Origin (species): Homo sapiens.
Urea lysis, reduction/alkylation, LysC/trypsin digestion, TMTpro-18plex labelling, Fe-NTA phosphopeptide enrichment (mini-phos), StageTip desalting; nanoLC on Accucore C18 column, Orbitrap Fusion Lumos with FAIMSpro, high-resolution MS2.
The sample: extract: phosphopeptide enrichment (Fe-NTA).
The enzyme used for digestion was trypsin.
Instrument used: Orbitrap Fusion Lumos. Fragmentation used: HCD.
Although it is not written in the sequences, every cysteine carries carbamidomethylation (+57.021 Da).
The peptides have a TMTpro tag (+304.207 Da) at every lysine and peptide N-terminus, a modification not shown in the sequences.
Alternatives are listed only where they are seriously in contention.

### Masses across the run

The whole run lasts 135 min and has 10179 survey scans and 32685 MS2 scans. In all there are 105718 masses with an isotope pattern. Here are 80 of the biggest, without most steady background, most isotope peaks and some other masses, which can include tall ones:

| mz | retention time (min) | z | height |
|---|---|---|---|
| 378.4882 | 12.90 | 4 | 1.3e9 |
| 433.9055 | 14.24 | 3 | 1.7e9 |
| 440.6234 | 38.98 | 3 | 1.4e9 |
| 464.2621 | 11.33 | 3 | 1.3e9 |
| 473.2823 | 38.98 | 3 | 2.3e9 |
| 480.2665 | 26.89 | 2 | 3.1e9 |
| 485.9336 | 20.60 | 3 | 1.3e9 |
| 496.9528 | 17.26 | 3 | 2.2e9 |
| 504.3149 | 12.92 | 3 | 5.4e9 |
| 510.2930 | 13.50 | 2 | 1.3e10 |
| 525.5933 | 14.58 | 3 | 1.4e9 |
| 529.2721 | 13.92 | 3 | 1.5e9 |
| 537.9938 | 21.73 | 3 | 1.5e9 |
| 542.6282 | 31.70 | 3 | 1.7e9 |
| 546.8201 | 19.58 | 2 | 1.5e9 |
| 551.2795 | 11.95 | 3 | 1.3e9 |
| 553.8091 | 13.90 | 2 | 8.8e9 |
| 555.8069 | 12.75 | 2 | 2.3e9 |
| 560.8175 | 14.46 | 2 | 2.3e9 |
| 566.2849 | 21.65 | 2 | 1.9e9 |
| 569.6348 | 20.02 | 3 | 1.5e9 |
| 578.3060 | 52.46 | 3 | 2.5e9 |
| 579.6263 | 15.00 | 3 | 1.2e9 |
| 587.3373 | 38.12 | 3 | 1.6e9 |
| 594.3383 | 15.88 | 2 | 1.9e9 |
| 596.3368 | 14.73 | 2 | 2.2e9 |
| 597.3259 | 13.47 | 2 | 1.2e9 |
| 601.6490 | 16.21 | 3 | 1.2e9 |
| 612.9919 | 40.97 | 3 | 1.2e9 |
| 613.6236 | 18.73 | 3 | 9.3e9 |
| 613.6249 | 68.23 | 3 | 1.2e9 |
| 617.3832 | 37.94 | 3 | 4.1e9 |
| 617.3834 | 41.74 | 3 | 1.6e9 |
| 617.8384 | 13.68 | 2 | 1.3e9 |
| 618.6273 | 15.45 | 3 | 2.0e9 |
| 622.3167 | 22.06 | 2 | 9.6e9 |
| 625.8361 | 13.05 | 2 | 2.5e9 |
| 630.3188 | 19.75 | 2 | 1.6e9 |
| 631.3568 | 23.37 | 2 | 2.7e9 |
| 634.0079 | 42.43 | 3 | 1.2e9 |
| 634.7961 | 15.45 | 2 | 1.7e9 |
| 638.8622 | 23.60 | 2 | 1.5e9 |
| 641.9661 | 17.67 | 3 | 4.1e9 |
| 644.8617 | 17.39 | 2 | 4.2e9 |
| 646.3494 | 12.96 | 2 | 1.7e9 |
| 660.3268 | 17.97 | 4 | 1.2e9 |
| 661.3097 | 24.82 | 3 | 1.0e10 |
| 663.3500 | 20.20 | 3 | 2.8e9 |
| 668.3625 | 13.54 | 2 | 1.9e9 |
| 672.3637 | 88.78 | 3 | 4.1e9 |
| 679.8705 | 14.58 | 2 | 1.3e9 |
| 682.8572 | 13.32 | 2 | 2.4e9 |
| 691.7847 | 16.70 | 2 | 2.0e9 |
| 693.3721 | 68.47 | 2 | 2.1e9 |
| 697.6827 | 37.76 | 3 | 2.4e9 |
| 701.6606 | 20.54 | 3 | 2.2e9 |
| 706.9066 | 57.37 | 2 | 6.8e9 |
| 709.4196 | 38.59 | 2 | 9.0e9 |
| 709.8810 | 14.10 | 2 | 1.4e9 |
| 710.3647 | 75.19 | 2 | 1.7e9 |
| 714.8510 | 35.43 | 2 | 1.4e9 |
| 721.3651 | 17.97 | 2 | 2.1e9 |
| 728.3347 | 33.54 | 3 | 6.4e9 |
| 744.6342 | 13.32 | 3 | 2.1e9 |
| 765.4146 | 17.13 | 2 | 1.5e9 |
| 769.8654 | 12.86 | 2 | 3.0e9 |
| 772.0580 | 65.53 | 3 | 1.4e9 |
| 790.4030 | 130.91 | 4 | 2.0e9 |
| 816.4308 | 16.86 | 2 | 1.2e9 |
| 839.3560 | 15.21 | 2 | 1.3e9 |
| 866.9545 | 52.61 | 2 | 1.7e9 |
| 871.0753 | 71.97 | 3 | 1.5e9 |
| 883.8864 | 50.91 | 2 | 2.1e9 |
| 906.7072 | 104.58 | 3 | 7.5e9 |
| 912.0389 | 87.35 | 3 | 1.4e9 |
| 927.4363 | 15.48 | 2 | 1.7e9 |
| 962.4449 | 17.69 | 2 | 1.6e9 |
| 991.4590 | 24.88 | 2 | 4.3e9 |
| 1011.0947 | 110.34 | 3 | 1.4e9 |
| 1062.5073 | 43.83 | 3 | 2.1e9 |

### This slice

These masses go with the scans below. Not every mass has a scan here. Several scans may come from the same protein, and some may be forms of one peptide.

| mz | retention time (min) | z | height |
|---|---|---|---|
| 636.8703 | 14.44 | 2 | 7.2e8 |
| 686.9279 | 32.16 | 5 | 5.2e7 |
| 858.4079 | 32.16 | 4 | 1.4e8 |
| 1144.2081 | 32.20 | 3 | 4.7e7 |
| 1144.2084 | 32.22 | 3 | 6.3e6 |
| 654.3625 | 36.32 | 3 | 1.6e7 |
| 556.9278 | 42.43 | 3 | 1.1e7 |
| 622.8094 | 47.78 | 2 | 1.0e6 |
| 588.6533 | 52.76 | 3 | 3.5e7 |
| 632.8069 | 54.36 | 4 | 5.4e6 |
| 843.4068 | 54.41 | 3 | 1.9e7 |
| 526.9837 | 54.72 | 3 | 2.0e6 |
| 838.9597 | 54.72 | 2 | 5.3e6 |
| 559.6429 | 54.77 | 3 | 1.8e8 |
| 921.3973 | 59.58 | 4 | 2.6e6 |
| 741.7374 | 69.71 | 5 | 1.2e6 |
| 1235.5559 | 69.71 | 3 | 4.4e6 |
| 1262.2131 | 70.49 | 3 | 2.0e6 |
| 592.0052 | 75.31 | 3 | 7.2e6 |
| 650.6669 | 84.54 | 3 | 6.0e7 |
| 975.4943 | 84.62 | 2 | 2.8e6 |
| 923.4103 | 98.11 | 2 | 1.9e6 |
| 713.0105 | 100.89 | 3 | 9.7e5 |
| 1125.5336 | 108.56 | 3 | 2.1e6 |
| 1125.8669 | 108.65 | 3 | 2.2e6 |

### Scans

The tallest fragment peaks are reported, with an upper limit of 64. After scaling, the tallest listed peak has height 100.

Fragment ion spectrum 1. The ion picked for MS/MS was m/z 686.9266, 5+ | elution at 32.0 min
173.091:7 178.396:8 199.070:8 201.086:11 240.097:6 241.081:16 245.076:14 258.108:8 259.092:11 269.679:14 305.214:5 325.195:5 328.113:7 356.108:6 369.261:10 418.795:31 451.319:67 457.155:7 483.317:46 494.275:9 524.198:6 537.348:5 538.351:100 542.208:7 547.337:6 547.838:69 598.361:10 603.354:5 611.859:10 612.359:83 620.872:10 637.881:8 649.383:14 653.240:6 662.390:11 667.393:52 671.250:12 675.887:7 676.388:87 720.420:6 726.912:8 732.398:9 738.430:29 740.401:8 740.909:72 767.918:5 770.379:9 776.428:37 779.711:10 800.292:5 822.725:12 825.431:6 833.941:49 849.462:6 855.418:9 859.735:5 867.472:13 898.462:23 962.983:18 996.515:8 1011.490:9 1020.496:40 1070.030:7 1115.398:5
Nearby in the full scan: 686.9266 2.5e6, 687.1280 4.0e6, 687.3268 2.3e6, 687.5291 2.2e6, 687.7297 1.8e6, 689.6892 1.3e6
Top candidate: KVEEEQEADEEDVS[Phospho]EEEAESK
Reliability: very strong
Lower-ranked matches: none found
Ions assigned:
173.091 7 internal EA-CO
178.396 8 unknown
199.070 8 unknown
201.086 11 internal EA
240.097 6 internal EQ-H2O
241.081 16 internal EE-H2O
245.076 14 internal DE
258.108 8 internal EQ
259.092 11 internal EE
269.679 14 y2++
305.214 5 whole tag
325.195 5 y3-H2O++
328.113 7 unknown
356.108 6 unknown
369.261 10 b1++
418.795 31 b2++
451.319 67 y1
457.155 7 unknown
483.317 46 b3++
494.275 9 unknown
524.198 6 unknown
537.348 5 unknown
538.351 100 y2
542.208 7 unknown
547.337 6 unknown
547.838 69 b4++
598.361 10 unknown
603.354 5 b5-H2O++
611.859 10 unknown
612.359 83 b5++
620.872 10 unknown
637.881 8 unknown
649.383 14 y3-H2O
653.240 6 unknown
662.390 11 unknown
667.393 52 y3
671.250 12 unknown
675.887 7 unknown
676.388 87 b6++
720.420 6 y4-H2O
726.912 8 unknown
732.398 9 b7-NH3++
738.430 29 y4
740.401 8 unknown
740.909 72 b7++
767.918 5 b8-NH3++
770.379 9 unknown
776.428 37 b8++
779.711 10 unknown
800.292 5 unknown
822.725 12 unknown
825.431 6 b9-NH3++
833.941 49 b9++
849.462 6 y5-H2O
855.418 9 unknown
859.735 5 unknown
867.472 13 y5
898.462 23 b10++
962.983 18 b11++
996.515 8 y6
1011.490 9 b12-H2O++
1020.496 40 b12++
1070.030 7 b13++
1115.398 5 unknown

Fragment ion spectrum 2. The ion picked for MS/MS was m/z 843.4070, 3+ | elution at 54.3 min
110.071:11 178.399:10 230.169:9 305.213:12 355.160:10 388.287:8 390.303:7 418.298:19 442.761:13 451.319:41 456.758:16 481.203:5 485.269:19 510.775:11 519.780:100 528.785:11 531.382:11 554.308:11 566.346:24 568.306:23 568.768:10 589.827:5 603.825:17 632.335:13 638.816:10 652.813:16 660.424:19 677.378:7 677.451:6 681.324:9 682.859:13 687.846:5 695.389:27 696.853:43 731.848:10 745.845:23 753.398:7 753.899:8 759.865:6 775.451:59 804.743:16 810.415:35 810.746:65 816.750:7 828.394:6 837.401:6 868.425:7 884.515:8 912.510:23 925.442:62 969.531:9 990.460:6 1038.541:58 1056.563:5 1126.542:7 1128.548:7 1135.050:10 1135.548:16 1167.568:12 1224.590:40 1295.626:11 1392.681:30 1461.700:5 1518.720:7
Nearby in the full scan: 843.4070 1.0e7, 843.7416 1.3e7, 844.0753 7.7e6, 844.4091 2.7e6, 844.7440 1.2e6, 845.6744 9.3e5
Top candidate: ILEDHGS[Phospho]PAGEIDDEDK
Reliability: very strong
Lower-ranked matches: none found
Ions assigned:
110.071 11 H immonium
178.399 10 unknown
230.169 9 unknown
305.213 12 whole tag
355.160 10 internal PAGE
388.287 8 unknown
390.303 7 a1
418.298 19 b1
442.761 13 unknown
451.319 41 y1
456.758 16 b5++
481.203 5 unknown
485.269 19 b6++
510.775 11 unknown
519.780 100 b7-H3PO4++
528.785 11 unknown
531.382 11 b2
554.308 11 unknown
566.346 24 y2
568.306 23 b8-H3PO4++
568.768 10 b7++
589.827 5 unknown
603.825 17 b9-H3PO4++
632.335 13 b10-H3PO4++
638.816 10 unknown
652.813 16 b9++
660.424 19 b3
677.378 7 y3-H2O
677.451 6 unknown
681.324 9 b10++
682.859 13 unknown
687.846 5 unknown
695.389 27 y3
696.853 43 unknown
731.848 10 unknown
745.845 23 b11++
753.398 7 b12-H3PO4++
753.899 8 b12-H3PO4++ isotope
759.865 6 y12-H3PO4++
775.451 59 b4
804.743 16 unknown
810.415 35 y4
810.746 65 parent-H3PO4+++
816.750 7 unknown
828.394 6 y13-H3PO4++
837.401 6 parent-H2O+++
868.425 7 b14-H3PO4++
884.515 8 a5
912.510 23 b5
925.442 62 y5
969.531 9 b6
990.460 6 b16-H3PO4++
1038.541 58 unknown
1056.563 5 unknown
1126.542 7 unknown
1128.548 7 unknown
1135.050 10 unknown
1135.548 16 unknown
1167.568 12 y7
1224.590 40 y8
1295.626 11 y9
1392.681 30 y10
1461.700 5 y11-H3PO4
1518.720 7 y12-H3PO4

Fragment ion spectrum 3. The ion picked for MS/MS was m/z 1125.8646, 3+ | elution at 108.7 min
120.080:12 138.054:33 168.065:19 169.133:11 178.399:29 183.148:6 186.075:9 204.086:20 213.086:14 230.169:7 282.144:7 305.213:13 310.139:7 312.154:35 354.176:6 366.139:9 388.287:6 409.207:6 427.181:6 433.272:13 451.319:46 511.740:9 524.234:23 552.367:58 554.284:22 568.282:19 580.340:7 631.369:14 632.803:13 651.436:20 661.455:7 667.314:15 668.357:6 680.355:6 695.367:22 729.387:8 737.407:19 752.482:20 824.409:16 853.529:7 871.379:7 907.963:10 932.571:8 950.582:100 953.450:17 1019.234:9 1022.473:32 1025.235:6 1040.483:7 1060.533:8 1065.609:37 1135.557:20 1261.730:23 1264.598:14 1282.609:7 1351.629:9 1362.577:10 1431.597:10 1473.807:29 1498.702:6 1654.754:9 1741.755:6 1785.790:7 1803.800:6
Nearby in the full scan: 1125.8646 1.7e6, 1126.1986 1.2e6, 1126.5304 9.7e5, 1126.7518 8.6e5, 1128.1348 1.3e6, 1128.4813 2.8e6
Top candidate: QFDEES[Phospho]LESFSSMPDPVDPTTVTK picked at isotope +1
Reliability: very strong
Lower-ranked matches: none found
Ions assigned:
120.080 12 F immonium
138.054 33 unknown
168.065 19 unknown
169.133 11 unknown
178.399 29 unknown
183.148 6 unknown
186.075 9 unknown
204.086 20 unknown
213.086 14 internal PD
230.169 7 unknown
282.144 7 unknown
305.213 13 whole tag
310.139 7 internal PDP
312.154 35 internal DPV
354.176 6 unknown
366.139 9 unknown
388.287 6 unknown
409.207 6 internal PDPV
427.181 6 internal DPVD
433.272 13 b1
451.319 46 y1
511.740 9 unknown
524.234 23 internal PDPVD
552.367 58 y2
554.284 22 unknown
568.282 19 unknown
580.340 7 b2
631.369 14 y9++
632.803 13 unknown
651.436 20 y3
661.455 7 unknown
667.314 15 unknown
668.357 6 unknown
680.355 6 unknown
695.367 22 b3
729.387 8 unknown
737.407 19 y11++
752.482 20 y4
824.409 16 b4
853.529 7 y5
871.379 7 unknown
907.963 10 unknown
932.571 8 y6-H2O
950.582 100 y6
953.450 17 b5
1019.234 9 unknown
1022.473 32 b6-H3PO4
1025.235 6 unknown
1040.483 7 unknown
1060.533 8 unknown
1065.609 37 y7
1135.557 20 b7-H3PO4
1261.730 23 y9
1264.598 14 b8-H3PO4
1282.609 7 unknown
1351.629 9 b9-H3PO4
1362.577 10 b8
1431.597 10 b9-H2O
1473.807 29 y11
1498.702 6 b10-H3PO4
1654.754 9 unknown
1741.755 6 unknown
1785.790 7 unknown
1803.800 6 b13-H3PO4

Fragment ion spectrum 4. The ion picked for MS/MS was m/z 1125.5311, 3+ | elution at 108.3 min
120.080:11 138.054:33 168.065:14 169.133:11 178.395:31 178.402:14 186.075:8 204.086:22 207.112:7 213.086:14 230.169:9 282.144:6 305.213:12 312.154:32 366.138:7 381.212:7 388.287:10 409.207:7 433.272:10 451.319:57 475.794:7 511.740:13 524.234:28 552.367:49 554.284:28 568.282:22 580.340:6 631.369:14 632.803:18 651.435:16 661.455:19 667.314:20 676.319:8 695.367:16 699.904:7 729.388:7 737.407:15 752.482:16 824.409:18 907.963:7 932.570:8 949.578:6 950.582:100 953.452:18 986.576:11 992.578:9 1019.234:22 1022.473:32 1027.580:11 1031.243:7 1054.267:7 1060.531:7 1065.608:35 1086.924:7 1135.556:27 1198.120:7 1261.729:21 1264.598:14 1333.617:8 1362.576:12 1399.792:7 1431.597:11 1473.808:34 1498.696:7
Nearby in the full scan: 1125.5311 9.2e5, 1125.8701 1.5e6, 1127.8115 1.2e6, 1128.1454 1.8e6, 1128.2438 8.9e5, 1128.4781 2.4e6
Top candidate: QFDEES[Phospho]LESFSSMPDPVDPTTVTK
Reliability: very strong
Lower-ranked matches: none found
Ions assigned:
120.080 11 F immonium
138.054 33 unknown
168.065 14 unknown
169.133 11 unknown
178.395 31 unknown
178.402 14 unknown
186.075 8 unknown
204.086 22 unknown
207.112 7 unknown
213.086 14 internal PD
230.169 9 unknown
282.144 6 unknown
305.213 12 whole tag
312.154 32 internal DPV
366.138 7 unknown
381.212 7 unknown
388.287 10 unknown
409.207 7 internal PDPV
433.272 10 b1
451.319 57 y1
475.794 7 y6++
511.740 13 unknown
524.234 28 internal PDPVD
552.367 49 y2
554.284 28 unknown
568.282 22 unknown
580.340 6 b2
631.369 14 y9++
632.803 18 unknown
651.435 16 y3
661.455 19 unknown
667.314 20 unknown
676.319 8 unknown
695.367 16 b3
699.904 7 unknown
729.388 7 unknown
737.407 15 y11++
752.482 16 y4
824.409 18 b4
907.963 7 unknown
932.570 8 y6-H2O
949.578 6 unknown
950.582 100 y6
953.452 18 b5
986.576 11 unknown
992.578 9 unknown
1019.234 22 unknown
1022.473 32 b6-H3PO4
1027.580 11 unknown
1031.243 7 unknown
1054.267 7 unknown
1060.531 7 unknown
1065.608 35 y7
1086.924 7 unknown
1135.556 27 b7-H3PO4
1198.120 7 unknown
1261.729 21 y9
1264.598 14 b8-H3PO4
1333.617 8 unknown
1362.576 12 b8
1399.792 7 unknown
1431.597 11 b9-H2O
1473.808 34 y11
1498.696 7 b10-H3PO4

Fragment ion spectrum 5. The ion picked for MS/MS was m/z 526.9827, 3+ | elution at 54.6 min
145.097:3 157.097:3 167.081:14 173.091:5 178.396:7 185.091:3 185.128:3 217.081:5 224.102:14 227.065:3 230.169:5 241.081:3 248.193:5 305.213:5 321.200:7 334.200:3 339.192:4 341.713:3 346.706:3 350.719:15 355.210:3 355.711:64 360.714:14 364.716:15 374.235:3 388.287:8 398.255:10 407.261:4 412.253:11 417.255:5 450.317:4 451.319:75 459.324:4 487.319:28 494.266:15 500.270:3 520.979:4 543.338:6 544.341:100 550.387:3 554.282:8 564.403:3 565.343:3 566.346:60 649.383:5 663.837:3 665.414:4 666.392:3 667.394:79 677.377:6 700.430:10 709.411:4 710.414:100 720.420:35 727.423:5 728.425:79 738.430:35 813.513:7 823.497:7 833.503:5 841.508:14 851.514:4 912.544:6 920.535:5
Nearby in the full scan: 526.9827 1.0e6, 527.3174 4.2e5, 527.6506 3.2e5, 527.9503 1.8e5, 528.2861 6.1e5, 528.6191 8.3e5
Top candidate: S[Dehydrated]LGPSLATDK
Reliability: strong
Lower-ranked matches: none found
Ions assigned:
145.097 3 internal AT-CO
157.097 3 internal PS-CO
167.081 14 internal PS-H2O
173.091 5 internal AT
178.396 7 unknown
185.091 3 internal PS
185.128 3 internal LA
217.081 5 internal TD
224.102 14 unknown
227.065 3 unknown
230.169 5 unknown
241.081 3 unknown
248.193 5 unknown
305.213 5 whole tag
321.200 7 unknown
334.200 3 y3++
339.192 4 unknown
341.713 3 unknown
346.706 3 unknown
350.719 15 unknown
355.210 3 unknown
355.711 64 unknown
360.714 14 y4-H2O++
364.716 15 unknown
374.235 3 b1
388.287 8 unknown
398.255 10 unknown
407.261 4 unknown
412.253 11 unknown
417.255 5 y5-H2O++
450.317 4 unknown
451.319 75 y1
459.324 4 a2
487.319 28 b2
494.266 15 unknown
500.270 3 unknown
520.979 4 parent-H2O+++
543.338 6 unknown
544.341 100 b3
550.387 3 unknown
554.282 8 unknown
564.403 3 unknown
565.343 3 unknown
566.346 60 y2
649.383 5 y3-H2O
663.837 3 unknown
665.414 4 unknown
666.392 3 unknown
667.394 79 y3
677.377 6 unknown
700.430 10 a5
709.411 4 unknown
710.414 100 b5-H2O
720.420 35 y4-H2O
727.423 5 unknown
728.425 79 b5
738.430 35 y4
813.513 7 a6
823.497 7 b6-H2O
833.503 5 y5-H2O
841.508 14 b6
851.514 4 y5
912.544 6 b7
920.535 5 y6-H2O

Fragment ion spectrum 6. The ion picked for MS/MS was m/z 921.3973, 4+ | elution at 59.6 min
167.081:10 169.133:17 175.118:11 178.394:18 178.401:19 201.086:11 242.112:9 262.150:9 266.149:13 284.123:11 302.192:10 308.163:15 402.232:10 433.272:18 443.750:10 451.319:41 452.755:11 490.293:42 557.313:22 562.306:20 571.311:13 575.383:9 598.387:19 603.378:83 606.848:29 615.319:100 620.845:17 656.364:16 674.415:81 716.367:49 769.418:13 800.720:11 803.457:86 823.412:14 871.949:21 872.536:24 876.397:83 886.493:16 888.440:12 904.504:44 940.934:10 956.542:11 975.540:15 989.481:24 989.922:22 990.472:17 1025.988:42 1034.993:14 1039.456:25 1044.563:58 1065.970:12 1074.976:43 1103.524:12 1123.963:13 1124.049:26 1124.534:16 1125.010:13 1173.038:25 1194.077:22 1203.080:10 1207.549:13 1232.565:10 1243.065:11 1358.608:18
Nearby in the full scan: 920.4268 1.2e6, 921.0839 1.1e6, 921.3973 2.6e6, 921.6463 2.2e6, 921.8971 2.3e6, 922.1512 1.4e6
Top candidate: QGLAETAS[Phospho]PVAVS[Phospho]LRS[Phospho]DGS[Phospho]ENLCTPQQSR
Reliability: very strong
Lower-ranked matches: none found
Ions assigned:
167.081 10 unknown
169.133 17 unknown
175.118 11 y1
178.394 18 unknown
178.401 19 unknown
201.086 11 internal AE
242.112 9 unknown
262.150 9 y2
266.149 13 unknown
284.123 11 unknown
302.192 10 unknown
308.163 15 y5++
402.232 10 unknown
433.272 18 b1
443.750 10 unknown
451.319 41 unknown
452.755 11 unknown
490.293 42 b2
557.313 22 unknown
562.306 20 unknown
571.311 13 unknown
575.383 9 a3
598.387 19 unknown
603.378 83 b3
606.848 29 unknown
615.319 100 y5
620.845 17 unknown
656.364 16 unknown
674.415 81 b4
716.367 49 y6
769.418 13 unknown
800.720 11 unknown
803.457 86 b5
823.412 14 unknown
871.949 21 unknown
872.536 24 unknown
876.397 83 y7
886.493 16 b6-H2O
888.440 12 unknown
904.504 44 b6
940.934 10 unknown
956.542 11 unknown
975.540 15 b7
989.481 24 y8
989.922 22 unknown
990.472 17 unknown
1025.988 42 unknown
1034.993 14 unknown
1039.456 25 unknown
1044.563 58 b8-H3PO4
1065.970 12 unknown
1074.976 43 unknown
1103.524 12 y9
1123.963 13 y19-H3PO4++
1124.049 26 unknown
1124.534 16 b8-H2O
1125.010 13 unknown
1173.038 25 unknown
1194.077 22 unknown
1203.080 10 unknown
1207.549 13 unknown
1232.565 10 y10
1243.065 11 unknown
1358.608 18 y12-H3PO4

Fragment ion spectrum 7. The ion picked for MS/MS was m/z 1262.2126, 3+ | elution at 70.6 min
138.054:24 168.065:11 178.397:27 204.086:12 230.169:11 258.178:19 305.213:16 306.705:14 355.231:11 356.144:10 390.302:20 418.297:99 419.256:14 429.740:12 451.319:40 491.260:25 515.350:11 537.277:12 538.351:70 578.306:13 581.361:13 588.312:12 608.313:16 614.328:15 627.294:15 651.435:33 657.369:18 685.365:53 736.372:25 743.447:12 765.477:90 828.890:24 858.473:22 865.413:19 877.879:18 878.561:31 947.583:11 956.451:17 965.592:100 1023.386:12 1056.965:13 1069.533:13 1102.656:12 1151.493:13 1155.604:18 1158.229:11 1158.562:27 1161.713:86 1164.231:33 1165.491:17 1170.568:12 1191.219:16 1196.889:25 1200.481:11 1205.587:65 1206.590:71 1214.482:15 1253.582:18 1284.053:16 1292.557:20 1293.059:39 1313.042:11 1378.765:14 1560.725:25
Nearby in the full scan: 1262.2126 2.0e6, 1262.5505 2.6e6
Top candidate: NVRS[Phospho]DIS[Phospho]DQEEDEES[Phospho]EGCPVSINLSK
Reliability: moderate
Lower-ranked matches: none found
Ions assigned:
138.054 24 unknown
168.065 11 unknown
178.397 27 unknown
204.086 12 unknown
230.169 11 unknown
258.178 19 unknown
305.213 16 whole tag
306.705 14 unknown
355.231 11 unknown
356.144 10 unknown
390.302 20 unknown
418.297 99 unknown
419.256 14 b1
429.740 12 b5-H3PO4++
451.319 40 y1
491.260 25 unknown
515.350 11 unknown
537.277 12 unknown
538.351 70 y2
578.306 13 unknown
581.361 13 y8++
588.312 12 unknown
608.313 16 unknown
614.328 15 unknown
627.294 15 b8-H3PO4++
651.435 33 y3
657.369 18 unknown
685.365 53 unknown
736.372 25 unknown
743.447 12 b4-H3PO4
765.477 90 y4
828.890 24 unknown
858.473 22 b5-H3PO4
865.413 19 unknown
877.879 18 b12-H3PO4++
878.561 31 y5
947.583 11 y6-H2O
956.451 17 b5
965.592 100 y6
1023.386 12 unknown
1056.965 13 unknown
1069.533 13 b6
1102.656 12 unknown
1151.493 13 unknown
1155.604 18 unknown
1158.229 11 unknown
1158.562 27 unknown
1161.713 86 y8
1164.231 33 unknown
1165.491 17 unknown
1170.568 12 unknown
1191.219 16 unknown
1196.889 25 unknown
1200.481 11 unknown
1205.587 65 unknown
1206.590 71 unknown
1214.482 15 unknown
1253.582 18 b8-H3PO4
1284.053 16 unknown
1292.557 20 unknown
1293.059 39 unknown
1313.042 11 unknown
1378.765 14 y10
1560.725 25 unknown

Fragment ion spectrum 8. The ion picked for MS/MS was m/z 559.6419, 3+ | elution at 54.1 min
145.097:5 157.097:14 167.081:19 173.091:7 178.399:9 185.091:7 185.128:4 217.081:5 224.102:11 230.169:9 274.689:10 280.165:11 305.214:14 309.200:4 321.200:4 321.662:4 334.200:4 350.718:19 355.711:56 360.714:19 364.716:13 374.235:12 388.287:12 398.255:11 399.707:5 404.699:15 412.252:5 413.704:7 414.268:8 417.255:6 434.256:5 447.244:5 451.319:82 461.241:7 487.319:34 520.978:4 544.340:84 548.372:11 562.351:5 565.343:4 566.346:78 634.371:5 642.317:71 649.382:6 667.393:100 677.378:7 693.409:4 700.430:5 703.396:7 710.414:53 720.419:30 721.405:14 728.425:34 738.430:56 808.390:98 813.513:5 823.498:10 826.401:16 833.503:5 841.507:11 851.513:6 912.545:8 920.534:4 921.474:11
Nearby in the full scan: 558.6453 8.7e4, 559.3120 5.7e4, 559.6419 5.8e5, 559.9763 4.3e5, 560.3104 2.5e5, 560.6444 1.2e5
Compared with scan 5, the neutral mass is about 97.98 Da heavier. The peaks in common include scan 5's y1, y2, y3, y3++, y4 and y5. Moved by the same mass: scan 5's b3 to 642.32, b5 to 826.40.
Top candidate: S[Phospho]LGPSLATDK
Reliability: very strong
Lower-ranked matches: none found
Ions assigned:
145.097 5 internal AT-CO
157.097 14 internal PS-CO
167.081 19 internal PS-H2O
173.091 7 internal AT
178.399 9 unknown
185.091 7 internal PS
185.128 4 internal LA
217.081 5 internal TD
224.102 11 unknown
230.169 9 unknown
274.689 10 unknown
280.165 11 unknown
305.214 14 whole tag
309.200 4 unknown
321.200 4 unknown
321.662 4 unknown
334.200 4 y3++
350.718 19 unknown
355.711 56 unknown
360.714 19 y4-H2O++
364.716 13 unknown
374.235 12 unknown
388.287 12 unknown
398.255 11 unknown
399.707 5 unknown
404.699 15 unknown
412.252 5 unknown
413.704 7 unknown
414.268 8 unknown
417.255 6 y5-H2O++
434.256 5 unknown
447.244 5 unknown
451.319 82 y1
461.241 7 unknown
487.319 34 b2-H3PO4
520.978 4 unknown
544.340 84 b3-H3PO4
548.372 11 unknown
562.351 5 unknown
565.343 4 unknown
566.346 78 y2
634.371 5 unknown
642.317 71 b3
649.382 6 y3-H2O
667.393 100 y3
677.378 7 unknown
693.409 4 unknown
700.430 5 unknown
703.396 7 unknown
710.414 53 unknown
720.419 30 y4-H2O
721.405 14 y4-NH3
728.425 34 b5-H3PO4
738.430 56 y4
808.390 98 b5-H2O
813.513 5 unknown
823.498 10 unknown
826.401 16 b5
833.503 5 y5-H2O
841.507 11 b6-H3PO4
851.513 6 y5
912.545 8 b7-H3PO4
920.534 4 y6-H2O
921.474 11 b6-H2O

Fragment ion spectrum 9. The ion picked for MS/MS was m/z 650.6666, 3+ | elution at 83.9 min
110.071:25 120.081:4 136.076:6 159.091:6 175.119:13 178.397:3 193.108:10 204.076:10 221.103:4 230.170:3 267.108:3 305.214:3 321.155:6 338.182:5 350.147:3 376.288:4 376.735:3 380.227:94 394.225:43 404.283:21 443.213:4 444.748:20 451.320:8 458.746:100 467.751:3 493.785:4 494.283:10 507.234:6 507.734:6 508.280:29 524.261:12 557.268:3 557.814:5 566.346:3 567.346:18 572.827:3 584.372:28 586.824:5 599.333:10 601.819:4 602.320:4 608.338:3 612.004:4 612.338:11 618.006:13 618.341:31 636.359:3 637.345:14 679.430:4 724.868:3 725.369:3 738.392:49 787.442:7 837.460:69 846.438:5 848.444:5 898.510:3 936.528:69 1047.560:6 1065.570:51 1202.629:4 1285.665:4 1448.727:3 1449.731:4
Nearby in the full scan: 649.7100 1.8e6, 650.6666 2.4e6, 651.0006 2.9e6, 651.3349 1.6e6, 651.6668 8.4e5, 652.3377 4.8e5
Top candidate: VYT[Phospho]HEVVTLWYR
Reliability: very strong
Lower-ranked matches: none found
Ions assigned:
110.071 25 H immonium
120.081 4 unknown
136.076 6 Y immonium
159.091 6 W immonium
175.119 13 y1
178.397 3 unknown
193.108 10 unknown
204.076 10 unknown
221.103 4 unknown
230.170 3 unknown
267.108 3 internal HE
305.214 3 whole tag
321.155 6 y2-NH3
338.182 5 y2
350.147 3 internal WY
376.288 4 a1
376.735 3 unknown
380.227 94 unknown
394.225 43 b4-H3PO4++
404.283 21 b1
443.213 4 b4++
444.748 20 unknown
451.320 8 unknown
458.746 100 b5-H3PO4++
467.751 3 unknown
493.785 4 unknown
494.283 10 unknown
507.234 6 y3-NH3
507.734 6 b5++
508.280 29 b6-H3PO4++
524.261 12 y3
557.268 3 b6++
557.814 5 b7-H3PO4++
566.346 3 unknown
567.346 18 b2
572.827 3 unknown
584.372 28 unknown
586.824 5 unknown
599.333 10 unknown
601.819 4 y9++
602.320 4 y9++ isotope
608.338 3 b8-H3PO4++
612.004 4 unknown
612.338 11 unknown
618.006 13 parent-H3PO4+++
618.341 31 unknown
636.359 3 unknown
637.345 14 y4
679.430 4 unknown
724.868 3 y11-H3PO4++
725.369 3 y11-H3PO4++ isotope
738.392 49 y5
787.442 7 b4-H3PO4
837.460 69 y6
846.438 5 unknown
848.444 5 unknown
898.510 3 unknown
936.528 69 y7
1047.560 6 y8-H2O
1065.570 51 y8
1202.629 4 y9
1285.665 4 y10-H3PO4
1448.727 3 y11-H3PO4
1449.731 4 y11-H3PO4 isotope

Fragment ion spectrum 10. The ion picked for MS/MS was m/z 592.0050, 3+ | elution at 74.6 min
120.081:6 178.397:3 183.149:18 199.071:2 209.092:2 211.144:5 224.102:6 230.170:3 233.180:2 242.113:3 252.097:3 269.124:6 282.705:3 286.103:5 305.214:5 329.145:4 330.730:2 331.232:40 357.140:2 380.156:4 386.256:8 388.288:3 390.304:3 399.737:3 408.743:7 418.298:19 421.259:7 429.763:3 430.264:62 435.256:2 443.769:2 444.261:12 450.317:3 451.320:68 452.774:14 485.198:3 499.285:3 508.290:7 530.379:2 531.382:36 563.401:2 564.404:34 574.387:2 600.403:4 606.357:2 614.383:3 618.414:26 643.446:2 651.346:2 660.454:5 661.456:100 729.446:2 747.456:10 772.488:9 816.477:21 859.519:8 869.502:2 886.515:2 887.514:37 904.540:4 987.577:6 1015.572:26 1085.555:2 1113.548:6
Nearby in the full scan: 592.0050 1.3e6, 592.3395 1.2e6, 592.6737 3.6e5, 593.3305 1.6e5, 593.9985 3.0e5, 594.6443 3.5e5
Top candidate: LLSES[Phospho]AQPLK
Reliability: very strong
Lower-ranked matches: none found
Ions assigned:
120.081 6 unknown
178.397 3 unknown
183.149 18 internal PL-CO
199.071 2 unknown
209.092 2 unknown
211.144 5 internal PL
224.102 6 unknown
230.170 3 unknown
233.180 2 unknown
242.113 3 unknown
252.097 3 unknown
269.124 6 unknown
282.705 3 y2++
286.103 5 unknown
305.214 5 whole tag
329.145 4 unknown
330.730 2 unknown
331.232 40 y3++
357.140 2 unknown
380.156 4 unknown
386.256 8 unknown
388.288 3 unknown
390.304 3 a1
399.737 3 unknown
408.743 7 unknown
418.298 19 b1
421.259 7 unknown
429.763 3 unknown
430.264 62 unknown
435.256 2 unknown
443.769 2 unknown
444.261 12 unknown
450.317 3 unknown
451.320 68 y1
452.774 14 unknown
485.198 3 unknown
499.285 3 unknown
508.290 7 unknown
530.379 2 unknown
531.382 36 b2
563.401 2 unknown
564.404 34 y2
574.387 2 unknown
600.403 4 b3-H2O
606.357 2 unknown
614.383 3 unknown
618.414 26 b3
643.446 2 y3-H2O
651.346 2 unknown
660.454 5 unknown
661.456 100 y3
729.446 2 b4-H2O
747.456 10 b4
772.488 9 y4-NH3
816.477 21 b5-H3PO4
859.519 8 unknown
869.502 2 unknown
886.515 2 unknown
887.514 37 b6-H3PO4
904.540 4 unknown
987.577 6 unknown
1015.572 26 b7-H3PO4
1085.555 2 a7
1113.548 6 b7

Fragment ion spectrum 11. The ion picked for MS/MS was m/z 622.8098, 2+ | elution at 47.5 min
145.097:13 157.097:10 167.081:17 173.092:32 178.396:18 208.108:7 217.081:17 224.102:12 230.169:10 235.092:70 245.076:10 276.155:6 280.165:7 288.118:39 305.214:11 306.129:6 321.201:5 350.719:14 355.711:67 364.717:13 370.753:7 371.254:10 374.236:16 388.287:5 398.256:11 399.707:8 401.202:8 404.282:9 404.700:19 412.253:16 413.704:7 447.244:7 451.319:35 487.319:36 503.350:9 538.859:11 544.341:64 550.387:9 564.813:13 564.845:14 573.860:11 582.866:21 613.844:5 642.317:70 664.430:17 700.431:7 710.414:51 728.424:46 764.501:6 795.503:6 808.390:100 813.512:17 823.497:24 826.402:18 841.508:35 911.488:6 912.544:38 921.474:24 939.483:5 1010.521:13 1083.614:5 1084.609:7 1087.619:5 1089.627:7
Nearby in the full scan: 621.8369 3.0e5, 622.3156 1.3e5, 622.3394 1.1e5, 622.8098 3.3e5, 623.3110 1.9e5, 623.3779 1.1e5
Relative to scan 8, the neutral mass is about 432.30 Da lighter. Shared peaks include scan 8's b3 and b5. Shifted by that mass: that scan's y3 to 235.09 (y2 here), y4 to 306.13 (y3 here).
Top candidate: S[Phospho]LGPSLATD
Reliability: very strong
Lower-ranked matches: none found
Ions assigned:
145.097 13 internal AT-CO
157.097 10 unknown
167.081 17 unknown
173.092 32 internal AT
178.396 18 unknown
208.108 7 unknown
217.081 17 y2-H2O
224.102 12 unknown
230.169 10 unknown
235.092 70 y2
245.076 10 unknown
276.155 6 unknown
280.165 7 unknown
288.118 39 y3-H2O
305.214 11 whole tag
306.129 6 y3
321.201 5 unknown
350.719 14 unknown
355.711 67 unknown
364.717 13 unknown
370.753 7 unknown
371.254 10 unknown
374.236 16 unknown
388.287 5 unknown
398.256 11 unknown
399.707 8 unknown
401.202 8 y4-H2O
404.282 9 unknown
404.700 19 unknown
412.253 16 unknown
413.704 7 unknown
447.244 7 unknown
451.319 35 unknown
487.319 36 b2-H3PO4
503.350 9 unknown
538.859 11 unknown
544.341 64 b3-H3PO4
550.387 9 unknown
564.813 13 unknown
564.845 14 unknown
573.860 11 unknown
582.866 21 unknown
613.844 5 unknown
642.317 70 b3
664.430 17 unknown
700.431 7 unknown
710.414 51 unknown
728.424 46 b5-H3PO4
764.501 6 unknown
795.503 6 unknown
808.390 100 b5-H2O
813.512 17 unknown
823.497 24 unknown
826.402 18 b5
841.508 35 b6-H3PO4
911.488 6 a6
912.544 38 b7-H3PO4
921.474 24 b6-H2O
939.483 5 b6
1010.521 13 b7
1083.614 5 unknown
1084.609 7 unknown
1087.619 5 unknown
1089.627 7 unknown

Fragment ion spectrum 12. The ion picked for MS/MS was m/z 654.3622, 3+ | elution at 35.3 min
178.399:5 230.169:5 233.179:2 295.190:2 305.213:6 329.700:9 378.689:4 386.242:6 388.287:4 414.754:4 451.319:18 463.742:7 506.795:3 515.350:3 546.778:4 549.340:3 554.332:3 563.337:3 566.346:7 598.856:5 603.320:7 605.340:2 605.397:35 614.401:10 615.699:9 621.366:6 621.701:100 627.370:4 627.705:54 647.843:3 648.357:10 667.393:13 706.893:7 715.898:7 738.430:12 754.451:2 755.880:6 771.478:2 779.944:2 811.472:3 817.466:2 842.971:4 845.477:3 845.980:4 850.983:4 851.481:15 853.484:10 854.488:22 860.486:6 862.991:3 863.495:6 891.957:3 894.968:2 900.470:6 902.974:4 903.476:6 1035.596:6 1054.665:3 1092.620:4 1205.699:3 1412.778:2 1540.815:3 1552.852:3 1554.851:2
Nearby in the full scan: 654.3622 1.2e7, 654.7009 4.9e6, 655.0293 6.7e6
Compared with scan 8, the neutral mass is about 284.16 Da heavier. The peaks in common include that scan's y1, y2, y3 and y4.
Top candidate: QRS[Phospho]LGPSLATDK
Reliability: very strong
Lower-ranked matches: none found
Ions assigned:
178.399 5 unknown
230.169 5 unknown
233.179 2 unknown
295.190 2 b2++
305.213 6 whole tag
329.700 9 b3-H3PO4++
378.689 4 b3++
386.242 6 b4-H3PO4++
388.287 4 unknown
414.754 4 b5-H3PO4++
451.319 18 y1
463.742 7 b5++
506.795 3 b7-H3PO4++
515.350 3 unknown
546.778 4 b7-H2O++
549.340 3 unknown
554.332 3 unknown
563.337 3 b8-H3PO4++
566.346 7 y2
598.856 5 b9-H3PO4++
603.320 7 b8-H2O++
605.340 2 unknown
605.397 35 unknown
614.401 10 unknown
615.699 9 unknown
621.366 6 unknown
621.701 100 parent-H3PO4+++
627.370 4 unknown
627.705 54 unknown
647.843 3 b9++
648.357 10 parent-H2O+++
667.393 13 y3
706.893 7 b11-H3PO4++
715.898 7 unknown
738.430 12 y4
754.451 2 unknown
755.880 6 b11++
771.478 2 b4-H3PO4
779.944 2 unknown
811.472 3 unknown
817.466 2 unknown
842.971 4 unknown
845.477 3 unknown
845.980 4 unknown
850.983 4 unknown
851.481 15 unknown
853.484 10 unknown
854.488 22 unknown
860.486 6 unknown
862.991 3 unknown
863.495 6 unknown
891.957 3 unknown
894.968 2 unknown
900.470 6 unknown
902.974 4 unknown
903.476 6 unknown
1035.596 6 y7
1054.665 3 unknown
1092.620 4 y8
1205.699 3 y9
1412.778 2 b11-H3PO4
1540.815 3 unknown
1552.852 3 unknown
1554.851 2 unknown

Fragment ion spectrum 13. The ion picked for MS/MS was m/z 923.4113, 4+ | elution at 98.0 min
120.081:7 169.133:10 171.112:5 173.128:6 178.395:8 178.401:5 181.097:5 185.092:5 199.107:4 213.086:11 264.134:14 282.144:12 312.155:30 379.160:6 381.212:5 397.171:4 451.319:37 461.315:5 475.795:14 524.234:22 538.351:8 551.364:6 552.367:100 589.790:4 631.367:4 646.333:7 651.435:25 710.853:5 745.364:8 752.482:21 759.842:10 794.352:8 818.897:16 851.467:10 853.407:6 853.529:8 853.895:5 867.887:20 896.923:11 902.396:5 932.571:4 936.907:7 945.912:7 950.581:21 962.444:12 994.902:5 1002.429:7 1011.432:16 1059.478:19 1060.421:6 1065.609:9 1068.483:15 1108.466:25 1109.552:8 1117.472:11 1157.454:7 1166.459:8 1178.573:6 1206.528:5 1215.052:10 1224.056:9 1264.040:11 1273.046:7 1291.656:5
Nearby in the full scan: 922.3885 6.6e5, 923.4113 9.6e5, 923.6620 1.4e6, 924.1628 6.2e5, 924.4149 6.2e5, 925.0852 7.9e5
Against scan 4, this peptide measures about 316.04 Da heavier. The peaks in common include scan 4's y1, y2, y3, y4, y6, y6++, y7 and y9++.
Top candidate: RQFDEES[Phospho]LES[Phospho]FSS[Phospho]MPDPVDPTTVTK
Reliability: weak
Lower-ranked matches: RQFDEES[Phospho]LES[Phospho]FS[Phospho]SMPDPVDPTTVTK - weak
Ions assigned for the first candidate:
120.081 7 F immonium
169.133 10 unknown
171.112 5 internal PT-CO
173.128 6 unknown
178.395 8 unknown
178.401 5 unknown
181.097 5 internal PT-H2O
185.092 5 internal PD-CO
199.107 4 internal PT
213.086 11 internal PD
264.134 14 unknown
282.144 12 unknown
312.155 30 internal DPV
379.160 6 unknown
381.212 5 unknown
397.171 4 unknown
451.319 37 y1
461.315 5 b1
475.795 14 y6++
524.234 22 internal PDPVD
538.351 8 unknown
551.364 6 unknown
552.367 100 y2
589.790 4 b7-H3PO4++
631.367 4 y9++
646.333 7 b8-H3PO4++
651.435 25 y3
710.853 5 b9-H3PO4++
745.364 8 unknown
752.482 21 y4
759.842 10 b9++
794.352 8 b10-H3PO4++
818.897 16 unknown
851.467 10 b4
853.407 6 unknown
853.529 8 y5
853.895 5 unknown
867.887 20 b11-H3PO4++
896.923 11 unknown
902.396 5 unknown
932.571 4 y6-H2O
936.907 7 unknown
945.912 7 unknown
950.581 21 y6
962.444 12 unknown
994.902 5 b13-H3PO4++
1002.429 7 unknown
1011.432 16 unknown
1059.478 19 unknown
1060.421 6 b14-H3PO4++
1065.609 9 y7
1068.483 15 unknown
1108.466 25 unknown
1109.552 8 b6
1117.472 11 unknown
1157.454 7 unknown
1166.459 8 b16-H3PO4++
1178.573 6 b7-H3PO4
1206.528 5 unknown
1215.052 10 unknown
1224.056 9 unknown
1264.040 11 unknown
1273.046 7 unknown
1291.656 5 b8-H3PO4

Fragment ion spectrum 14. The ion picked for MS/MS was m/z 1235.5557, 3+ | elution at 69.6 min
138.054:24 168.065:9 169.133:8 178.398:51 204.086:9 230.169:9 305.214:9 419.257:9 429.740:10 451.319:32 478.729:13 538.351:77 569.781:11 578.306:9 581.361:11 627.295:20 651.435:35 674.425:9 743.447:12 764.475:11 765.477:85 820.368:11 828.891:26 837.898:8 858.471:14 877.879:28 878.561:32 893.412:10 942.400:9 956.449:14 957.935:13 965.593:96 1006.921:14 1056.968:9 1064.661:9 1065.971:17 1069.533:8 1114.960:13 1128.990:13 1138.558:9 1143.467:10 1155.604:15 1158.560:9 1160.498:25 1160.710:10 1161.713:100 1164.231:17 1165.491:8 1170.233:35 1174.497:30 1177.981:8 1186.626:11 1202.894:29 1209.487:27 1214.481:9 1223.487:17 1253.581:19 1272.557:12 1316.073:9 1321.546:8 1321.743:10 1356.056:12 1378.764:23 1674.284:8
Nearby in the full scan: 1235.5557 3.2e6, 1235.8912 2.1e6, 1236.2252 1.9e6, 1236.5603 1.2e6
Top candidate: NVRS[Phospho]DIS[Phospho]DQEEDEESEGCPVSINLSK
Reliability: very strong
Lower-ranked matches: none found
Ions assigned:
138.054 24 unknown
168.065 9 unknown
169.133 8 unknown
178.398 51 unknown
204.086 9 unknown
230.169 9 unknown
305.214 9 whole tag
419.257 9 b1
429.740 10 b5-H3PO4++
451.319 32 y1
478.729 13 b5++
538.351 77 y2
569.781 11 b7-H3PO4++
578.306 9 unknown
581.361 11 y8++
627.295 20 b8-H3PO4++
651.435 35 y3
674.425 9 b3
743.447 12 b4-H3PO4
764.475 11 unknown
765.477 85 y4
820.368 11 b11-H3PO4++
828.891 26 unknown
837.898 8 unknown
858.471 14 b5-H3PO4
877.879 28 b12-H3PO4++
878.561 32 y5
893.412 10 unknown
942.400 9 b13-H3PO4++
956.449 14 b5
957.935 13 unknown
965.593 96 y6
1006.921 14 b14-H3PO4++
1056.968 9 unknown
1064.661 9 y7
1065.971 17 unknown
1069.533 8 b6
1114.960 13 b16-H3PO4++
1128.990 13 unknown
1138.558 9 b7-H3PO4
1143.467 10 b17-H3PO4++
1155.604 15 unknown
1158.560 9 unknown
1160.498 25 unknown
1160.710 10 unknown
1161.713 100 y8
1164.231 17 unknown
1165.491 8 unknown
1170.233 35 unknown
1174.497 30 unknown
1177.981 8 unknown
1186.626 11 unknown
1202.894 29 parent-H3PO4+++
1209.487 27 unknown
1214.481 9 unknown
1223.487 17 b18-H3PO4++
1253.581 19 b8-H3PO4
1272.557 12 unknown
1316.073 9 unknown
1321.546 8 b20-H3PO4++
1321.743 10 y9
1356.056 12 unknown
1378.764 23 y10
1674.284 8 unknown

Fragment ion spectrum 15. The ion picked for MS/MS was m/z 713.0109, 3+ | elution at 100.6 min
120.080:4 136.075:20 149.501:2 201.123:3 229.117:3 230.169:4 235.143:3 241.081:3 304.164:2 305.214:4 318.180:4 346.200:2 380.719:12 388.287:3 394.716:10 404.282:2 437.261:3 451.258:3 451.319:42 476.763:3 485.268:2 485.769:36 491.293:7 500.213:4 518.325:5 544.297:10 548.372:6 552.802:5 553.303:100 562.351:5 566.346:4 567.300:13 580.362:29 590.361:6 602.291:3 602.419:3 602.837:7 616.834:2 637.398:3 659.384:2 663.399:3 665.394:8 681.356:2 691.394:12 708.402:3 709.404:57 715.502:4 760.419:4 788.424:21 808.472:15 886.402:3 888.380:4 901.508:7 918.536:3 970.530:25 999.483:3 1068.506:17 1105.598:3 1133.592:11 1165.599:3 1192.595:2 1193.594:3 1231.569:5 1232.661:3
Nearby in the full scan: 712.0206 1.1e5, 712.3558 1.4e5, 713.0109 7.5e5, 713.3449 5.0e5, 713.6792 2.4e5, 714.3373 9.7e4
Top candidate: WVS[Phospho]ELS[Phospho]YVEEK
Reliability: strong
Lower-ranked matches: none found
Ions assigned:
120.080 4 unknown
136.075 20 Y immonium
149.501 2 unknown
201.123 3 internal VE-CO
229.117 3 internal VE
230.169 4 unknown
235.143 3 unknown
241.081 3 unknown
304.164 2 unknown
305.214 4 whole tag
318.180 4 unknown
346.200 2 y3-H2O++
380.719 12 unknown
388.287 3 unknown
394.716 10 unknown
404.282 2 unknown
437.261 3 unknown
451.258 3 unknown
451.319 42 y1
476.763 3 unknown
485.268 2 unknown
485.769 36 unknown
491.293 7 b1
500.213 4 unknown
518.325 5 unknown
544.297 10 unknown
548.372 6 unknown
552.802 5 unknown
553.303 100 unknown
562.351 5 y2-H2O
566.346 4 unknown
567.300 13 unknown
580.362 29 y2
590.361 6 b2
602.291 3 unknown
602.419 3 unknown
602.837 7 unknown
616.834 2 unknown
637.398 3 unknown
659.384 2 b3-H3PO4
663.399 3 unknown
665.394 8 unknown
681.356 2 unknown
691.394 12 y3-H2O
708.402 3 unknown
709.404 57 y3
715.502 4 unknown
760.419 4 unknown
788.424 21 b4-H3PO4
808.472 15 y4
886.402 3 b4
888.380 4 unknown
901.508 7 b5-H3PO4
918.536 3 unknown
970.530 25 unknown
999.483 3 b5
1068.506 17 b6-H3PO4
1105.598 3 unknown
1133.592 11 unknown
1165.599 3 unknown
1192.595 2 unknown
1193.594 3 unknown
1231.569 5 b7-H3PO4
1232.661 3 unknown

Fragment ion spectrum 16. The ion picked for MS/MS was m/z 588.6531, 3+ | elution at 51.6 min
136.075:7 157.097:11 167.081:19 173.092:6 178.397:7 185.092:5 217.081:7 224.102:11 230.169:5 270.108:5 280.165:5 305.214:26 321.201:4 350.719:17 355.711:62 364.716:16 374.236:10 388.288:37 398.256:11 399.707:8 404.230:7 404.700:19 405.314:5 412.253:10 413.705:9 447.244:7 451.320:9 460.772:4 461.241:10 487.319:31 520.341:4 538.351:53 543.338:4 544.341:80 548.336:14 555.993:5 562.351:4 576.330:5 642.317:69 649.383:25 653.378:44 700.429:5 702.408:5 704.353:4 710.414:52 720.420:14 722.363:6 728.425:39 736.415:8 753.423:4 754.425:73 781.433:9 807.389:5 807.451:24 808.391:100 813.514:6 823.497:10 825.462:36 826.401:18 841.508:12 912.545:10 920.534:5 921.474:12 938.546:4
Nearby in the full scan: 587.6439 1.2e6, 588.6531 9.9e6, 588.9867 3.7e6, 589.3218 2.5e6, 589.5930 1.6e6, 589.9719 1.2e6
Relative to scan 8, this peptide measures about 87.03 Da heavier. Recurring here: scan 8's b3 and b5. Shifted by that mass: scan 8's y1 to 538.35 (y2 here), y2 to 653.38 (y3 here), y3 to 754.43 (y4 here), y4 to 825.46 (y5 here), y5 to 938.55 (y6 here).
Top candidate: S[Phospho]LGPSLATDKS
Reliability: very strong
Lower-ranked matches: none found
Ions assigned:
136.075 7 unknown
157.097 11 internal PS-CO
167.081 19 internal PS-H2O
173.092 6 internal AT
178.397 7 unknown
185.092 5 internal PS
217.081 7 internal TD
224.102 11 unknown
230.169 5 unknown
270.108 5 unknown
280.165 5 unknown
305.214 26 whole tag
321.201 4 unknown
350.719 17 unknown
355.711 62 unknown
364.716 16 unknown
374.236 10 unknown
388.288 37 unknown
398.256 11 unknown
399.707 8 unknown
404.230 7 y5-H2O++
404.700 19 unknown
405.314 5 unknown
412.253 10 unknown
413.705 9 unknown
447.244 7 unknown
451.320 9 unknown
460.772 4 y6-H2O++
461.241 10 unknown
487.319 31 b2-H3PO4
520.341 4 y2-H2O
538.351 53 y2
543.338 4 unknown
544.341 80 b3-H3PO4
548.336 14 internal DK
555.993 5 parent-H3PO4+++
562.351 4 unknown
576.330 5 unknown
642.317 69 b3
649.383 25 internal TDK
653.378 44 y3
700.429 5 unknown
702.408 5 unknown
704.353 4 unknown
710.414 52 unknown
720.420 14 internal ATDK
722.363 6 unknown
728.425 39 b5-H3PO4
736.415 8 y4-H2O
753.423 4 unknown
754.425 73 y4
781.433 9 unknown
807.389 5 unknown
807.451 24 y5-H2O
808.391 100 b5-H2O
813.514 6 unknown
823.497 10 unknown
825.462 36 y5
826.401 18 b5
841.508 12 b6-H3PO4
912.545 10 b7-H3PO4
920.534 5 y6-H2O
921.474 12 b6-H2O
938.546 4 y6

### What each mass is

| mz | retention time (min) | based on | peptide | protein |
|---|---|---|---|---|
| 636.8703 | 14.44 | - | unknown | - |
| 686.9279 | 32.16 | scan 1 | KVEEEQEADEEDVS[Phospho]EEEAESK | TMX1 |
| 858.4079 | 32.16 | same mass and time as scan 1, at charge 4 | KVEEEQEADEEDVS[Phospho]EEEAESK | TMX1 |
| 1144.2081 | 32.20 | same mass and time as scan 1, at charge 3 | KVEEEQEADEEDVS[Phospho]EEEAESK | TMX1 |
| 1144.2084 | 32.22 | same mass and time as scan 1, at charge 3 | KVEEEQEADEEDVS[Phospho]EEEAESK | TMX1 |
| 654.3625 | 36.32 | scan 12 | QRS[Phospho]LGPSLATDK | TMX1 |
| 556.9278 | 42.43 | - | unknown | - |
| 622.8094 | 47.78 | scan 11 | S[Phospho]LGPSLATD | TMX1 |
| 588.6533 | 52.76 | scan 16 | S[Phospho]LGPSLATDKS | TMX1 |
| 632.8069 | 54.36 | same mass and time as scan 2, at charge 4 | ILEDHGS[Phospho]PAGEIDDEDK | PCM1 |
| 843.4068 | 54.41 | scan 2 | ILEDHGS[Phospho]PAGEIDDEDK | PCM1 |
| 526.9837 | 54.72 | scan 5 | S[Dehydrated]LGPSLATDK | TMX1 |
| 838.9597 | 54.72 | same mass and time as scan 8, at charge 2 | S[Phospho]LGPSLATDK | TMX1 |
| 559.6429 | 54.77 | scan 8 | S[Phospho]LGPSLATDK | TMX1 |
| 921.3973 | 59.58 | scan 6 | QGLAETAS[Phospho]PVAVS[Phospho]LRS[Phospho]DGS[Phospho]ENLCTPQQSR | PCM1 |
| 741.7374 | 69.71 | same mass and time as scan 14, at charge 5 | NVRS[Phospho]DIS[Phospho]DQEEDEESEGCPVSINLSK | PCM1 |
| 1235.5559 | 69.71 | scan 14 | NVRS[Phospho]DIS[Phospho]DQEEDEESEGCPVSINLSK | PCM1 |
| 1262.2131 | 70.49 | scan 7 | NVRS[Phospho]DIS[Phospho]DQEEDEES[Phospho]EGCPVSINLSK (uncertain) | PCM1, if the peptide is right |
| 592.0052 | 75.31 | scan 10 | LLSES[Phospho]AQPLK | TMX1 |
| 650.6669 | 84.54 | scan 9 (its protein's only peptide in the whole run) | VYT[Phospho]HEVVTLWYR | CDK1 (rests on one peptide) |
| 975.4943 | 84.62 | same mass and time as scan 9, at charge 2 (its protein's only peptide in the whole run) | VYT[Phospho]HEVVTLWYR | CDK1 (rests on one peptide) |
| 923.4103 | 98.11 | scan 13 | RQFDEES[Phospho]LES[Phospho]FSS[Phospho]MPDPVDPTTVTK (site uncertain) | PCM1 |
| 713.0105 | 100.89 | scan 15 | WVS[Phospho]ELS[Phospho]YVEEK | PCM1 |
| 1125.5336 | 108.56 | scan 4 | QFDEES[Phospho]LESFSSMPDPVDPTTVTK | PCM1 |
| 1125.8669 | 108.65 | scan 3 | QFDEES[Phospho]LESFSSMPDPVDPTTVTK picked at isotope +1 | PCM1 |

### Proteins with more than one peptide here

- Scans 1, 5, 8, 10, 11, 12 and 16: 6 peptides of Thioredoxin-related transmembrane protein 1 (TMX1, Q9H3N1). These scans cover residues 224-254 and 268-280 of its 280 residues.
- Scans 2, 3, 4, 6, 13, 14 and 15: 6 peptides of Pericentriolar material 1 protein (PCM1, Q15154). These scans cover residues 854-882, 986-996, 1251-1275, 1724-1740 and 1762-1787 of its 2024 residues. Scan 7 may belong here too.